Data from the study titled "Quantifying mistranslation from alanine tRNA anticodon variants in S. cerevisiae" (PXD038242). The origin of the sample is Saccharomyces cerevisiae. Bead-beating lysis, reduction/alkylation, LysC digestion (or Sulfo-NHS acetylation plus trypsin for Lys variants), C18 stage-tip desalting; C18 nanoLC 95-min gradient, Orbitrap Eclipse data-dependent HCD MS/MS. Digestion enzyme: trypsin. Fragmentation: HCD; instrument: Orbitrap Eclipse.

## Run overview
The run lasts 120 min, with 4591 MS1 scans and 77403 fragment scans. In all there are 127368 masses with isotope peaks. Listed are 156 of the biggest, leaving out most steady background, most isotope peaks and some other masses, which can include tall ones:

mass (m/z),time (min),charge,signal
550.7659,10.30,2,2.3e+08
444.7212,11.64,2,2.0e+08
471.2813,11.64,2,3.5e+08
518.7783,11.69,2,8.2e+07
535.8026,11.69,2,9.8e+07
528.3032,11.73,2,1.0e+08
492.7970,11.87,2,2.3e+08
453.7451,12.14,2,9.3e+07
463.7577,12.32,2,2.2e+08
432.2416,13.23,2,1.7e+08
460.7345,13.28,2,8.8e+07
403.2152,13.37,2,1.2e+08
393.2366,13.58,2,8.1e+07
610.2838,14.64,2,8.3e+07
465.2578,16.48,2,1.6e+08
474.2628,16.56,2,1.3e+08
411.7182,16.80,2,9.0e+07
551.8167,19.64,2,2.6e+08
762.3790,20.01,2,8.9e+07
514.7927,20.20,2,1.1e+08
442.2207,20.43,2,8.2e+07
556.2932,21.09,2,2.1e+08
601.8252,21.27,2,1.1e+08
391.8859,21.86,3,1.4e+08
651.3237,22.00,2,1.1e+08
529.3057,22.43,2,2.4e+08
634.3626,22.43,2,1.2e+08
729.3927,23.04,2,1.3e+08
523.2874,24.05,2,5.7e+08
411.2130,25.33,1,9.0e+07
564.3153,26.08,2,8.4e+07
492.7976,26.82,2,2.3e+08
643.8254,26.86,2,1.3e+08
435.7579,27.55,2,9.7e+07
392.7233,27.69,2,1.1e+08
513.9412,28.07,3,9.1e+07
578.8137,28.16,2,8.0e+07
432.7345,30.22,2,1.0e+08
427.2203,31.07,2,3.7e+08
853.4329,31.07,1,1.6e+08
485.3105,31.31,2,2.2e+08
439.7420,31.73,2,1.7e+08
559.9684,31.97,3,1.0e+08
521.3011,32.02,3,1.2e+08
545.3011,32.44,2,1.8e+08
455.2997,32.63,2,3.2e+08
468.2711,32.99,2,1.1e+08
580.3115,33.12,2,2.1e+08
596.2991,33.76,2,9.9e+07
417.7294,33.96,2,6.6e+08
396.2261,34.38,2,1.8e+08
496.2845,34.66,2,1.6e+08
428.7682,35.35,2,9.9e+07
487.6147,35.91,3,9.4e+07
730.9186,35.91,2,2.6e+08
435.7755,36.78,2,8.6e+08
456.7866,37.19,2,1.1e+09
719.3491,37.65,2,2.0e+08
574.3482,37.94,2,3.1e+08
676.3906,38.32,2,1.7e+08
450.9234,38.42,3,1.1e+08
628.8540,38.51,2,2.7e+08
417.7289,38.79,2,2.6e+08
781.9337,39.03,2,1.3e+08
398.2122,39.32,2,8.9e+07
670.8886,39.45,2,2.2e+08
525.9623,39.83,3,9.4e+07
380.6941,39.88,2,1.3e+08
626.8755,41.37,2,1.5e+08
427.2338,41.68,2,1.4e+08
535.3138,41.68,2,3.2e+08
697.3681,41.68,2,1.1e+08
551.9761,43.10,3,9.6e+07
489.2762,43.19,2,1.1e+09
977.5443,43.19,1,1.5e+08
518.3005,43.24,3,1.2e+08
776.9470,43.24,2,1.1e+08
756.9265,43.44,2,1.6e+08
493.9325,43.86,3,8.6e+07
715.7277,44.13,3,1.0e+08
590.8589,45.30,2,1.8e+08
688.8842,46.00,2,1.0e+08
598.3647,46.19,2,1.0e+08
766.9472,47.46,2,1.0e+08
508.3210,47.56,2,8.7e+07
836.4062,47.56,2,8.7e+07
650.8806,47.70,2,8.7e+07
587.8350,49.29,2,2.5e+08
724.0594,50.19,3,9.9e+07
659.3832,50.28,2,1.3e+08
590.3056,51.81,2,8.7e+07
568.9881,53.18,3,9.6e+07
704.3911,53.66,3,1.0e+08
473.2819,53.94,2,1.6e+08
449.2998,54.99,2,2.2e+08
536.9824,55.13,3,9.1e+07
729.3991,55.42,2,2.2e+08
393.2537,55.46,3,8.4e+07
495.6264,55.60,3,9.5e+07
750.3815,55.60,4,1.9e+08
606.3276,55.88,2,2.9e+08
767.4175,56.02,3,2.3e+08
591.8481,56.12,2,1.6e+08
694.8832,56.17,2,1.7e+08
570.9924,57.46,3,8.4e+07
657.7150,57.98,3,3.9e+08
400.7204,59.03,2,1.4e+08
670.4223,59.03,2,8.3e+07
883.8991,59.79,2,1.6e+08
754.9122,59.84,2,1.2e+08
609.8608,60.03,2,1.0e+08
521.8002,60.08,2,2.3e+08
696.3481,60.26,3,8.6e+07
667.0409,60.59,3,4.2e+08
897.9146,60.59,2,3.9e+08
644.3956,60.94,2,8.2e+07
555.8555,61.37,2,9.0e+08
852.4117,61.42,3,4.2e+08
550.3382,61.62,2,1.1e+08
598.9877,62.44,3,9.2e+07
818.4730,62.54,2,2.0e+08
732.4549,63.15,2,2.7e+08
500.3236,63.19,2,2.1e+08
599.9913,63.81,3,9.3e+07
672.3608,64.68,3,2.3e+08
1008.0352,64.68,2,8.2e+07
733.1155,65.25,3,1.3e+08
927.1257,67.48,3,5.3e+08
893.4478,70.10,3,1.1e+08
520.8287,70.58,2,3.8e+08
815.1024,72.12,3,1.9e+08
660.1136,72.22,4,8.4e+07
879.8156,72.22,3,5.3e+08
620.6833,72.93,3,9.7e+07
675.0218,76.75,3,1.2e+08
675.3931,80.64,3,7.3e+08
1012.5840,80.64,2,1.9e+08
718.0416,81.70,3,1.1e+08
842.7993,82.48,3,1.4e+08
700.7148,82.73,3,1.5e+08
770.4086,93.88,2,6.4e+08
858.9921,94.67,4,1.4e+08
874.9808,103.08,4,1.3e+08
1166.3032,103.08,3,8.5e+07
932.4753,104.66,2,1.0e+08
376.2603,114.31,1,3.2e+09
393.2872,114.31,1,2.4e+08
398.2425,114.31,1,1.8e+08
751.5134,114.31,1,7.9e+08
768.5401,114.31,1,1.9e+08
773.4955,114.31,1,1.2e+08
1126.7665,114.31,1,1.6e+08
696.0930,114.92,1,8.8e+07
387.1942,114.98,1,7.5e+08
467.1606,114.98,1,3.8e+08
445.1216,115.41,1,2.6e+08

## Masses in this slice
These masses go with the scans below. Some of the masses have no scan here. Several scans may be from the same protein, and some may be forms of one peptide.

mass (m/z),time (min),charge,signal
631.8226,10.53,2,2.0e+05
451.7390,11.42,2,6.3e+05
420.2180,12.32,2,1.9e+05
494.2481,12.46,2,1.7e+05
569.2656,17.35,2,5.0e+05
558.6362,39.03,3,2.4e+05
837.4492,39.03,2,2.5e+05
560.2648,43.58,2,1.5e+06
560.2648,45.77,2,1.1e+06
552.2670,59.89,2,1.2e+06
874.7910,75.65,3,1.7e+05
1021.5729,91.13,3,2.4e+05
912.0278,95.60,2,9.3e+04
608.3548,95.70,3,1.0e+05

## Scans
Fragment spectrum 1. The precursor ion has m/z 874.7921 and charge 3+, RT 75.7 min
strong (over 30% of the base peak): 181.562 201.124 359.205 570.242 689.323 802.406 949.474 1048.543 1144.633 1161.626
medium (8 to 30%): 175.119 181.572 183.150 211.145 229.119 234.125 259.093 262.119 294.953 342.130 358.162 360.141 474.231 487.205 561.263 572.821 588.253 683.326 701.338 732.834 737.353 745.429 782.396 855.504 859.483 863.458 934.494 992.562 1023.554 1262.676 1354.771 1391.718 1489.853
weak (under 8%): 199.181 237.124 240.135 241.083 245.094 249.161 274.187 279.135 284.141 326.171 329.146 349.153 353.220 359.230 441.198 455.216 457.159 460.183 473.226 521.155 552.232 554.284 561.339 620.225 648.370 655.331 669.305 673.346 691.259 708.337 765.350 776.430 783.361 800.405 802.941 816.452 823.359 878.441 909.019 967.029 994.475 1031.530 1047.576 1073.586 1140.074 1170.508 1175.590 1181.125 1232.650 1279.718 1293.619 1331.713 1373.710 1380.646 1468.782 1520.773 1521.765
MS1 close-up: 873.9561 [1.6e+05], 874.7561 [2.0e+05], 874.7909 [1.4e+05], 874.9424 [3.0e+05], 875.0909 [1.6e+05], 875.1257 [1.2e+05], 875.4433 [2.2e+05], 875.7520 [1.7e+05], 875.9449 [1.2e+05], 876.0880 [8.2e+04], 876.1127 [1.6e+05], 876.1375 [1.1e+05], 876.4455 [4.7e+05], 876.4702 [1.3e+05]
Best candidate: NFSEVNDVLDPLSSLHGPSK(ac)K(ac)VR [moderate, 80%]
Peak annotations: 175.119 (y1), 234.125 (a2), 245.094 (b2-NH3), 262.119 (b2), 274.187 (y2), 349.153 (b3), 460.183 (b4-H2O), 745.429 (y13 2+), 802.941 (y14 2+), 855.504 (y7), 859.483 (y15 2+), 909.019 (y16 2+), 992.562 (y8), 1023.554 (y18 2+), 1181.125 (y21 2+), 1262.676 (y11-NH3), 1279.718 (y11), 1489.853 (y13)

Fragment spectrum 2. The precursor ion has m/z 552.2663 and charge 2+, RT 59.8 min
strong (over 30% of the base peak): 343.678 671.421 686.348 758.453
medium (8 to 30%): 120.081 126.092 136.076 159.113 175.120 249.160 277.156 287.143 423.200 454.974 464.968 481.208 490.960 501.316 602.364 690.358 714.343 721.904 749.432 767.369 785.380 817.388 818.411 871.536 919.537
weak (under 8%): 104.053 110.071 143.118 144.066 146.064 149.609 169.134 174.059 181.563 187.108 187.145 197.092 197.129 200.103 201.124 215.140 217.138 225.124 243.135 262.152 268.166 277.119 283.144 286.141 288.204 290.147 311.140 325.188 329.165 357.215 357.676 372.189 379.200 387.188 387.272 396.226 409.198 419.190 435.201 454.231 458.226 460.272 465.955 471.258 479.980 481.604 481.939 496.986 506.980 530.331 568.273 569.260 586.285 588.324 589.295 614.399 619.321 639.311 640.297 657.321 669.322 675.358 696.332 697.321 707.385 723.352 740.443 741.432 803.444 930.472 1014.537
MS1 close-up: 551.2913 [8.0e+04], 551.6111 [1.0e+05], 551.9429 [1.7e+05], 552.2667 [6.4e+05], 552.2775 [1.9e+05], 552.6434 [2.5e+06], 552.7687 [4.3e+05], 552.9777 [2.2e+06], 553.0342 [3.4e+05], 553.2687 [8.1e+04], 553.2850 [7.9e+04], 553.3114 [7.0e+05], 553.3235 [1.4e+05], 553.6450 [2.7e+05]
Best candidate: (ac)-MLMPK(ac)EDR [very high, 99%]
Peak annotations: 104.053 (imm. M), 126.092 (imm. K(ac)-NH3), 143.118 (imm. K(ac)), 146.064 (a1), 174.059 (b1), 175.120 (y1), 287.143 (b2), 290.147 (y2), 343.678 (y5 2+), 409.198 (y6 2+), 419.190 (y3), 589.295 (y4), 669.322 (y5-NH3), 686.348 (y5), 817.388 (y6), 930.472 (y7)

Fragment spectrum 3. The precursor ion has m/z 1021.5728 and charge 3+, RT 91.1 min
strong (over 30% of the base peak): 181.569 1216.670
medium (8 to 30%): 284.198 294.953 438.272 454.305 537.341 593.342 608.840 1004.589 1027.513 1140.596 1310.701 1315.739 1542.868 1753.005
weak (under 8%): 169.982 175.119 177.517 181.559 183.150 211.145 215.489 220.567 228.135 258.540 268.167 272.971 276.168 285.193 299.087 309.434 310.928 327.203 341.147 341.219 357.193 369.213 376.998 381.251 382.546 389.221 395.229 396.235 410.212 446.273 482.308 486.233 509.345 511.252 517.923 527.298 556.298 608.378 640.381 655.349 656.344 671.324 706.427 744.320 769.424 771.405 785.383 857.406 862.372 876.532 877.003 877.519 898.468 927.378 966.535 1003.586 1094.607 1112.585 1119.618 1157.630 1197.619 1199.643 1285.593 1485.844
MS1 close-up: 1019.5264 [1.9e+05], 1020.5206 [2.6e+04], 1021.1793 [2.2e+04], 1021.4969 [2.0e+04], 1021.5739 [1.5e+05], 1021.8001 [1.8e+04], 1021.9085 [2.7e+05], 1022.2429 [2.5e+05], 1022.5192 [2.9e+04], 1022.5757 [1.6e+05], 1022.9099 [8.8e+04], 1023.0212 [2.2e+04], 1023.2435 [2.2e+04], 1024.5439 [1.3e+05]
Best candidate: unknown

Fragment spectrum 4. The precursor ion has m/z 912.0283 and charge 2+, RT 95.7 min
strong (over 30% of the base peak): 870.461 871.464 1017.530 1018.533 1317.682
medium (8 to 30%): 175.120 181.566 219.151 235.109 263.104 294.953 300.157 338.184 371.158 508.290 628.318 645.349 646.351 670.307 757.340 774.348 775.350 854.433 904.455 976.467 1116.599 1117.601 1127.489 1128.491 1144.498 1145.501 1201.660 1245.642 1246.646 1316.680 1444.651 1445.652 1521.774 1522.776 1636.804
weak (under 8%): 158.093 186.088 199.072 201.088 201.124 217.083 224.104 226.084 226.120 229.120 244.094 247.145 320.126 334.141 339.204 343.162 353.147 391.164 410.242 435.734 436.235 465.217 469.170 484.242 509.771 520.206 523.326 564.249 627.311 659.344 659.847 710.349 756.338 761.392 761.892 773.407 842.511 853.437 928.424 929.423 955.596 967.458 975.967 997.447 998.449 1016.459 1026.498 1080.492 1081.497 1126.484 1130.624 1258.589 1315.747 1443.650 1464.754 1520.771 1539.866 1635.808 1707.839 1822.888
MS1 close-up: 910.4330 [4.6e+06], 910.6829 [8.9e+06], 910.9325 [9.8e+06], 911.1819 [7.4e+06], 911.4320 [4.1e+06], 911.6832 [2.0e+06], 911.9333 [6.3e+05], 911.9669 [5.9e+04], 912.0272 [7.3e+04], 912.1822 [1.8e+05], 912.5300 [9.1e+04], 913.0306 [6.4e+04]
Best candidate: GLLPQLAIIPEFK(ac)DAR [high, 90%]
Peak annotations: 158.093 (y1-NH3), 175.120 (y1), 904.455 (y7), 1017.530 (y8), 1130.624 (y9), 1201.660 (y10), 1539.866 (y13)

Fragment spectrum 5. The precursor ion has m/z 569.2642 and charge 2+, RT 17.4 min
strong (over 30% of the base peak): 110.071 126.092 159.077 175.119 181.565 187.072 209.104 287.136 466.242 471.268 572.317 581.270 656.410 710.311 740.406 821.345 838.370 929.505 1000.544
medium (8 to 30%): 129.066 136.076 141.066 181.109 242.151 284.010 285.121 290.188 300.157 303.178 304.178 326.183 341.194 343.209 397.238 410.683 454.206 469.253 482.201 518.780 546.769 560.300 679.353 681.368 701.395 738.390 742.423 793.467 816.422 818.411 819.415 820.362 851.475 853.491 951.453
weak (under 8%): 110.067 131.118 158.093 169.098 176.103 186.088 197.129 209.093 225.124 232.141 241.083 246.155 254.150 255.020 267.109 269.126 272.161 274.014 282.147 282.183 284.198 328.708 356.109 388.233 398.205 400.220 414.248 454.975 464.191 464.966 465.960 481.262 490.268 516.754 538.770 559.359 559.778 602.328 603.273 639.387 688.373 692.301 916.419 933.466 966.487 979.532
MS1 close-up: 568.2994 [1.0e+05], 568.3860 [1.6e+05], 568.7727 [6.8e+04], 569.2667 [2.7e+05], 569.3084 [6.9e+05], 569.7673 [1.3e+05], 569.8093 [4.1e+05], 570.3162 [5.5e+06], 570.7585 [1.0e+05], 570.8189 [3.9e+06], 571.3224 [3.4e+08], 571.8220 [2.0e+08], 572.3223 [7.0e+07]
Best candidate: GEIQEDYQR [very high, 99%]
Peak annotations: 136.076 (imm. Y), 158.093 (y1-NH3), 159.077 (a2), 175.119 (y1), 187.072 (b2), 272.161 (a3), 282.147 (b3-H2O), 300.157 (b3), 303.178 (y2), 410.683 (y6-H2O 2+), 466.242 (y3), 581.270 (y4), 692.301 (y5-H2O), 710.311 (y5), 820.362 (y6-H2O), 821.345 (y6-NH3), 838.370 (y6), 951.453 (y7)

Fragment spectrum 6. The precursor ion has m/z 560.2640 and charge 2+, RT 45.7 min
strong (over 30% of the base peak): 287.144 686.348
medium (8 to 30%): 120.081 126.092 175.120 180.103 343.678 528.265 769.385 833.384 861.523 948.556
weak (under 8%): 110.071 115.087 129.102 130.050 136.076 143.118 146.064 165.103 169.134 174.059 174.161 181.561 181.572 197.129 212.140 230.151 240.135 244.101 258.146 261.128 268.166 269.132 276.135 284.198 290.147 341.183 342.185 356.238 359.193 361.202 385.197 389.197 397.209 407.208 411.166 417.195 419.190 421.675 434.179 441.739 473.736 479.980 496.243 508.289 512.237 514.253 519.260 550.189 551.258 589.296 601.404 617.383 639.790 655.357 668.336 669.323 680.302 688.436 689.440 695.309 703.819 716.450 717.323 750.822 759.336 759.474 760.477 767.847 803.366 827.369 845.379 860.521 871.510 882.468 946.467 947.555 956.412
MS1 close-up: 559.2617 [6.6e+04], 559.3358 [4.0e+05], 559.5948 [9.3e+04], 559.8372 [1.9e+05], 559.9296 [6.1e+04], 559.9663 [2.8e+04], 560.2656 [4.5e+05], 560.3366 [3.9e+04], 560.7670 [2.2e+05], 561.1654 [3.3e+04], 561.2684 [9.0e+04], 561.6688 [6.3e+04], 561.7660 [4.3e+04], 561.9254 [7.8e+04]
Compared with scan 2, the neutral mass is about 16.00 Da heavier. Recurring here: scan 2's b1, b2, y1, y2, y3, y4, y5 and y5 2+. Shifted by that mass, divided by the ion's charge: scan 2's y6 to 833.384, y6 2+ to 417.195, y7 to 946.467.
Best candidate: (ac)-MLM(ox)PK(ac)EDR [very high, 99%]
Peak annotations: 126.092 (imm. K(ac)-NH3), 143.118 (imm. K(ac)), 146.064 (a1), 174.059 (b1), 175.120 (y1), 261.128 (internal-LM(ox)), 268.166 (internal-PK(ac)), 269.132 (b2-H2O), 287.144 (b2), 290.147 (y2), 343.678 (y5 2+), 385.197 (y6-CH4SO 2+), 397.209 (internal-PK(ac)E), 417.195 (y6 2+), 419.190 (y3), 434.179 (b3), 441.739 (y7-CH4SO 2+), 473.736 (y7 2+), 512.237 (internal-PK(ac)ED), 528.265 (precursor-CH4SO 2+), 551.258 (precursor-H2O 2+), 589.296 (y4), 668.336 (y5-H2O), 669.323 (y5-NH3), 686.348 (y5), 769.385 (y6-CH4SO), 833.384 (y6), 882.468 (y7-CH4SO), 946.467 (y7)

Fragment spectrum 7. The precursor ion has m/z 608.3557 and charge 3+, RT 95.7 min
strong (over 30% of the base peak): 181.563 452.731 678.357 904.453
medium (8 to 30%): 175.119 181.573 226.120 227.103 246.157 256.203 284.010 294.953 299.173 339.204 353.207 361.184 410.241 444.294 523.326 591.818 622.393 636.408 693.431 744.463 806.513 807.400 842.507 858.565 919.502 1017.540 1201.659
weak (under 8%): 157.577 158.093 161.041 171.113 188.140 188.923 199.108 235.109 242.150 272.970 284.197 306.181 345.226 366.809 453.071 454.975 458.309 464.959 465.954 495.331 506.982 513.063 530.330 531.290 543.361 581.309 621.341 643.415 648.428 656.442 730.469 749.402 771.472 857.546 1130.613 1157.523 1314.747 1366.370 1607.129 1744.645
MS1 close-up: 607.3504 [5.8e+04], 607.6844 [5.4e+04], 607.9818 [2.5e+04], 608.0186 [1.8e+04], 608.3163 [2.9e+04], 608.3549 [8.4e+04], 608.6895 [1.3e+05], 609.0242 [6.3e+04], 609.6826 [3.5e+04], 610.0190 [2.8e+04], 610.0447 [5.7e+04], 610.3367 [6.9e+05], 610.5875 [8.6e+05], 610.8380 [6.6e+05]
The same neutral mass as scan 4, in a different charge state and at about the same time. Shared peaks include that scan's y1, y7, y8, y9 and y10.
Best candidate: GLLPQLAIIPEFK(ac)DAR [very high, 99%]
Peak annotations: 158.093 (y1-NH3), 171.113 (b2), 175.119 (y1), 199.108 (internal-PE-CO), 226.120 (internal-PQ), 227.103 (internal-PE), 242.150 (internal-QL), 246.157 (y2), 256.203 (a3), 284.197 (b3), 339.204 (internal-LPQ), 361.184 (y3), 410.241 (internal-PQLA), 452.731 (y7 2+), 523.326 (internal-PQLAI), 531.290 (y4), 622.393 (b6), 636.408 (internal-PQLAII), 678.357 (y5), 693.431 (b7), 806.513 (b8), 807.400 (y6), 904.453 (y7), 1017.540 (y8), 1130.613 (y9), 1201.659 (y10), 1314.747 (y11)

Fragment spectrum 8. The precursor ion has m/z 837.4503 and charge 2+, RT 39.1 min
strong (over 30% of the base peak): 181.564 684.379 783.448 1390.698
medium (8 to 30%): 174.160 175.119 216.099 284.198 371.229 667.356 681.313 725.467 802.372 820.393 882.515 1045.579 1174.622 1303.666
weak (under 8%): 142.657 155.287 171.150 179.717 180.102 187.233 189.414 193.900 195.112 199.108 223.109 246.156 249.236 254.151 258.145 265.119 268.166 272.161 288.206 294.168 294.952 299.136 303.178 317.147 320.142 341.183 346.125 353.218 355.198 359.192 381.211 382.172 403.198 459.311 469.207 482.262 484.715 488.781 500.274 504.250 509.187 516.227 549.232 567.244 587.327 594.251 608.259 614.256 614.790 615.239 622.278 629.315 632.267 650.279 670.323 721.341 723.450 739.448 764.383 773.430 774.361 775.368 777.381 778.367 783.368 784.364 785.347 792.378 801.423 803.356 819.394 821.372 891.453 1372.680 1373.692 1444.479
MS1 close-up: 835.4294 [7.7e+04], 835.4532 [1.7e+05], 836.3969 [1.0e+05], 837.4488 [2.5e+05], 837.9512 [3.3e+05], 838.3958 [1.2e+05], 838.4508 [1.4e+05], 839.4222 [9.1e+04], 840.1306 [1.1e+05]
Best candidate: LK(ac)SEEYVVPK(ac)NQR [high, 90%]
Peak annotations: 175.119 (y1), 258.145 (internal-K(ac)S), 268.166 (internal-PK(ac)), 284.198 (b2), 303.178 (y2), 346.125 (internal-SEE), 353.218 (b3-H2O), 371.229 (b3), 482.262 (b4-H2O), 500.274 (b4), 509.187 (internal-SEEY), 516.227 (internal-K(ac)SEE), 587.327 (y4), 629.315 (b5), 667.356 (y5-NH3), 684.379 (y5), 764.383 (a6), 774.361 (b6-H2O), 783.448 (y6), 792.378 (b6), 882.515 (y7), 891.453 (b7), 1045.579 (y8), 1174.622 (y9), 1303.666 (y10), 1372.680 (y11-H2O), 1373.692 (y11-H2O 13C), 1390.698 (y11)

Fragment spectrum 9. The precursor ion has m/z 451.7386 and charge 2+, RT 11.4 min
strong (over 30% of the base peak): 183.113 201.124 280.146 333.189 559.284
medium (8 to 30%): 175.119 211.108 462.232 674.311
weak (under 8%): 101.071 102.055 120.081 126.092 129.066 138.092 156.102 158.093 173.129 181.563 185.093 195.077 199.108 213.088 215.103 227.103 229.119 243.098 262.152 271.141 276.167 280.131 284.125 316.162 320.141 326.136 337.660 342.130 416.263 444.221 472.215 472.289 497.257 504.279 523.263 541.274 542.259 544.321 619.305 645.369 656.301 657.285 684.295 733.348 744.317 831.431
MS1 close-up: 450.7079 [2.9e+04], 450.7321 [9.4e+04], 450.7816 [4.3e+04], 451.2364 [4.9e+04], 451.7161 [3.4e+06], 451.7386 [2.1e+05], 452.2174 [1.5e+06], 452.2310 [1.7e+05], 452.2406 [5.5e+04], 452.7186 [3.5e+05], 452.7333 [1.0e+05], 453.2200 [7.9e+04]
Best candidate: AGETQLQR [high, 90%]
Peak annotations: 101.071 (a2), 102.055 (imm. E), 129.066 (b2), 158.093 (y1-NH3), 175.119 (y1), 416.263 (y3), 544.321 (y4), 645.369 (y5), 831.431 (y7)
Likely also present: EVDPEGTR/2 at m/z 451.72, with 229.119 (b2), 276.167 (y2), 333.189 (y3), 462.232 (y4), 559.284 (y5), 674.311 (y6)

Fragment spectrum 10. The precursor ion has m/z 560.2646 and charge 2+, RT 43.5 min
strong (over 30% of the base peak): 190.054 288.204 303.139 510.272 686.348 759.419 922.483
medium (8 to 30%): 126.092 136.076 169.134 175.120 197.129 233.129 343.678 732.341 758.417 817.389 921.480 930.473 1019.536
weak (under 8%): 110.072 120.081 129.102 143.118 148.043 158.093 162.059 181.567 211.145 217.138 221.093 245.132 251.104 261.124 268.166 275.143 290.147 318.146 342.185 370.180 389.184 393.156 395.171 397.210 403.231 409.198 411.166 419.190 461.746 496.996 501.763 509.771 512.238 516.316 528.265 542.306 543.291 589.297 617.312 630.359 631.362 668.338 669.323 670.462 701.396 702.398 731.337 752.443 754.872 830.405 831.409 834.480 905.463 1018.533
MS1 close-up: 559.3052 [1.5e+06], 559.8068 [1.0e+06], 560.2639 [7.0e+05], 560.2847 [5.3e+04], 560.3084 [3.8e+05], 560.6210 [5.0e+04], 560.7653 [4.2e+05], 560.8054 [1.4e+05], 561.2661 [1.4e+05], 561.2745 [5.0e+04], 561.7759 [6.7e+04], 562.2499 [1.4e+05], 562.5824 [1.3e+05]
The same precursor as scan 6, but 2 min earlier. A modification may sit on another residue here, which would move the fragments between the two sites. The peaks in common include that scan's y1, y2, y3, y4, y5 and y5 2+.
Best candidate: (ac)-M(ox)LMPK(ac)EDR [very high, 99%]
Peak annotations: 126.092 (imm. K(ac)-NH3), 143.118 (imm. K(ac)), 158.093 (y1-NH3), 162.059 (a1), 175.120 (y1), 190.054 (b1), 217.138 (internal-LM-CO), 245.132 (internal-LM), 268.166 (internal-PK(ac)), 275.143 (a2), 290.147 (y2), 303.139 (b2), 342.185 (internal-LMP), 343.678 (y5 2+), 370.180 (b3-CH4SO), 397.210 (internal-PK(ac)E), 409.198 (y6 2+), 419.190 (y3), 512.238 (internal-PK(ac)ED), 528.265 (precursor-CH4SO 2+), 589.297 (y4), 668.338 (y5-H2O), 669.323 (y5-NH3), 686.348 (y5), 817.389 (y6), 930.473 (y7)
Likely also present: VPYGANIDIR/2 at m/z 559.31, with 197.129 (b2), 288.204 (y2), 403.231 (y3), 516.316 (y4), 630.359 (y5), 701.396 (y6), 758.417 (y7), 830.405 (b8), 921.480 (y8), 1018.533 (y9)

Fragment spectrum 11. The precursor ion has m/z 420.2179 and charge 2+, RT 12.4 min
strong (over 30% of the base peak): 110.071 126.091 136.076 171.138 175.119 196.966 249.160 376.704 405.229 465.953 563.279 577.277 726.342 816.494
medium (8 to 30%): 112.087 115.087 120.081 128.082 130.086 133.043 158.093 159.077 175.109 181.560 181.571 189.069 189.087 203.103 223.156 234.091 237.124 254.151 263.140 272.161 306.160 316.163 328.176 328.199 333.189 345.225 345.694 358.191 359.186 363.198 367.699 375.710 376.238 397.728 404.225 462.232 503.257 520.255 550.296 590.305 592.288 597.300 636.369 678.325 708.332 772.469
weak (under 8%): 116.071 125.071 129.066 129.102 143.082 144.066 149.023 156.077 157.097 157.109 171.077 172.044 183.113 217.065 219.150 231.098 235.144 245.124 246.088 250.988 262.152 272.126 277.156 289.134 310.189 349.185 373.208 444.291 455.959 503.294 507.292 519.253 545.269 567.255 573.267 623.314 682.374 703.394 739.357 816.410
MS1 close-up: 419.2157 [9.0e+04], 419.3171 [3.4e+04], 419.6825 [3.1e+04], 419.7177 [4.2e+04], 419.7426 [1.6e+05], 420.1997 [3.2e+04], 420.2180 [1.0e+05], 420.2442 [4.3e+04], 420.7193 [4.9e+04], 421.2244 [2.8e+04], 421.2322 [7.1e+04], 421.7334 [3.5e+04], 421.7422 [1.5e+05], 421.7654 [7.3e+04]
Best candidate: IYTEASR [very high, 99%]
Peak annotations: 112.087 (imm. R-NH3), 136.076 (imm. Y), 157.109 (y1-H2O), 158.093 (y1-NH3), 175.119 (y1), 245.124 (y2-NH3), 249.160 (a2), 262.152 (y2), 277.156 (b2), 316.163 (y3-NH3), 333.189 (y3), 462.232 (y4), 545.269 (y5-H2O), 563.279 (y5), 708.332 (y6-H2O), 726.342 (y6)
Likely also present: C(cam)TGDVMR/2 at m/z 419.68, with 306.160 (y2), 405.229 (y3), 520.255 (y4), 577.277 (y5), 678.325 (y6)

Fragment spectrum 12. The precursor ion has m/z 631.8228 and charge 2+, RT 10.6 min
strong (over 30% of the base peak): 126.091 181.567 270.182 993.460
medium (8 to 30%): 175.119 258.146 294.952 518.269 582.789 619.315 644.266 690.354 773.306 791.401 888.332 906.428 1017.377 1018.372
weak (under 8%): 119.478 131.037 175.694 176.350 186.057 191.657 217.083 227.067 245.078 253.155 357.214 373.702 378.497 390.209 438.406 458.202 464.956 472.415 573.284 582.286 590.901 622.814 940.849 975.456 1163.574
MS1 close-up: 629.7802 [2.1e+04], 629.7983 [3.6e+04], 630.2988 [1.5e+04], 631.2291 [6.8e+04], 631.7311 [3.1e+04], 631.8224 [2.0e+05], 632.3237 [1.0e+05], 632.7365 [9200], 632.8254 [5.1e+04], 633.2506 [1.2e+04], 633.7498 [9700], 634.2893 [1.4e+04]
Best candidate: VK(ac)SDTATQGTGR [very high, 99%]
Peak annotations: 126.091 (imm. K(ac)-NH3), 175.119 (y1), 217.083 (internal-DT), 253.155 (b2-NH3), 258.146 (internal-K(ac)S), 270.182 (b2), 357.214 (b3), 390.209 (y4), 518.269 (y5), 573.284 (b5), 582.286 (y11 2+), 582.789 (y11 2+ 13C), 619.315 (y6), 622.814 (precursor-H2O 2+), 690.354 (y7), 791.401 (y8), 906.428 (y9), 975.456 (y10-H2O), 993.460 (y10), 1163.574 (y11)

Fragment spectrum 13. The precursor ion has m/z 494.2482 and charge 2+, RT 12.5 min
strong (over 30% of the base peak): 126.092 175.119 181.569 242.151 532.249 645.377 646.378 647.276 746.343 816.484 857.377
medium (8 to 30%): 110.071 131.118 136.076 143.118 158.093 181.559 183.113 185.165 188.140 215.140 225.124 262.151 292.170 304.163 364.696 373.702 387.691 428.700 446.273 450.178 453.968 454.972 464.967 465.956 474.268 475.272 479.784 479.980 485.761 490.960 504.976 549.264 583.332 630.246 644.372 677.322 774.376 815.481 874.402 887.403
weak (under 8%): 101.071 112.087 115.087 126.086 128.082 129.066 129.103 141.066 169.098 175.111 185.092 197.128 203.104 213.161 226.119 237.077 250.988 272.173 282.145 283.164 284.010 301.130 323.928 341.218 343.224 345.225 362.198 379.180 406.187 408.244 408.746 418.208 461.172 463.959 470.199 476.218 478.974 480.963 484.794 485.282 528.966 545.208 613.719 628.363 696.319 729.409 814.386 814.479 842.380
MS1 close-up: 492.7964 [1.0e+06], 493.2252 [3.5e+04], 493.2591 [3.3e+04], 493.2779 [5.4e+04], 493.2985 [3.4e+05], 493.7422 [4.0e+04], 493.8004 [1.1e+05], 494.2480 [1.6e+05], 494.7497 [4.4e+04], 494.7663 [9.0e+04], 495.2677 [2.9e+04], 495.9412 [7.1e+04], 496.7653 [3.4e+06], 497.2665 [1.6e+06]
Best candidate: IQVDNNER [very high, 99%]
Peak annotations: 101.071 (imm. Q), 112.087 (imm. R-NH3), 158.093 (y1-NH3), 175.119 (y1), 225.124 (b2-NH3), 242.151 (b2), 304.163 (y2), 341.218 (b3), 418.208 (y3), 428.700 (y7-H2O 2+), 532.249 (y4), 630.246 (y5-NH3), 647.276 (y5), 746.343 (y6), 857.377 (y7-NH3), 874.402 (y7)

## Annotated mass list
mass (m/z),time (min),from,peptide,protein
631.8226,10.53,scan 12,VK(ac)SDTATQGTGR,PCL8
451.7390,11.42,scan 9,AGETQLQR,QDR3
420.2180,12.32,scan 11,IYTEASR,QDR3
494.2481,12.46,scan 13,IQVDNNER,QDR3
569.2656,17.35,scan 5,GEIQEDYQR,QDR3
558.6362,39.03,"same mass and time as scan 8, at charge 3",LK(ac)SEEYVVPK(ac)NQR,QDR3
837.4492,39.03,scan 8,LK(ac)SEEYVVPK(ac)NQR,QDR3
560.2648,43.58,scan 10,(ac)-M(ox)LMPK(ac)EDR,RPS10A
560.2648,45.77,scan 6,(ac)-MLM(ox)PK(ac)EDR,RPS10A
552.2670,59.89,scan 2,(ac)-MLMPK(ac)EDR,RPS10A
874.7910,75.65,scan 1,NFSEVNDVLDPLSSLHGPSK(ac)K(ac)VR (uncertain),"PCL8, if the peptide is right"
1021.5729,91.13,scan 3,unknown,-
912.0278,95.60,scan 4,GLLPQLAIIPEFK(ac)DAR,QDR3
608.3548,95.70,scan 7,GLLPQLAIIPEFK(ac)DAR,QDR3

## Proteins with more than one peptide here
- Scans 4, 5, 7, 8, 9, 11 and 13: 6 peptides of Quinidine resistance protein 3 (QDR3, P38227). These scans cover residues 70-82, 84-99, 305-321 and 368-382 of its 689 residues.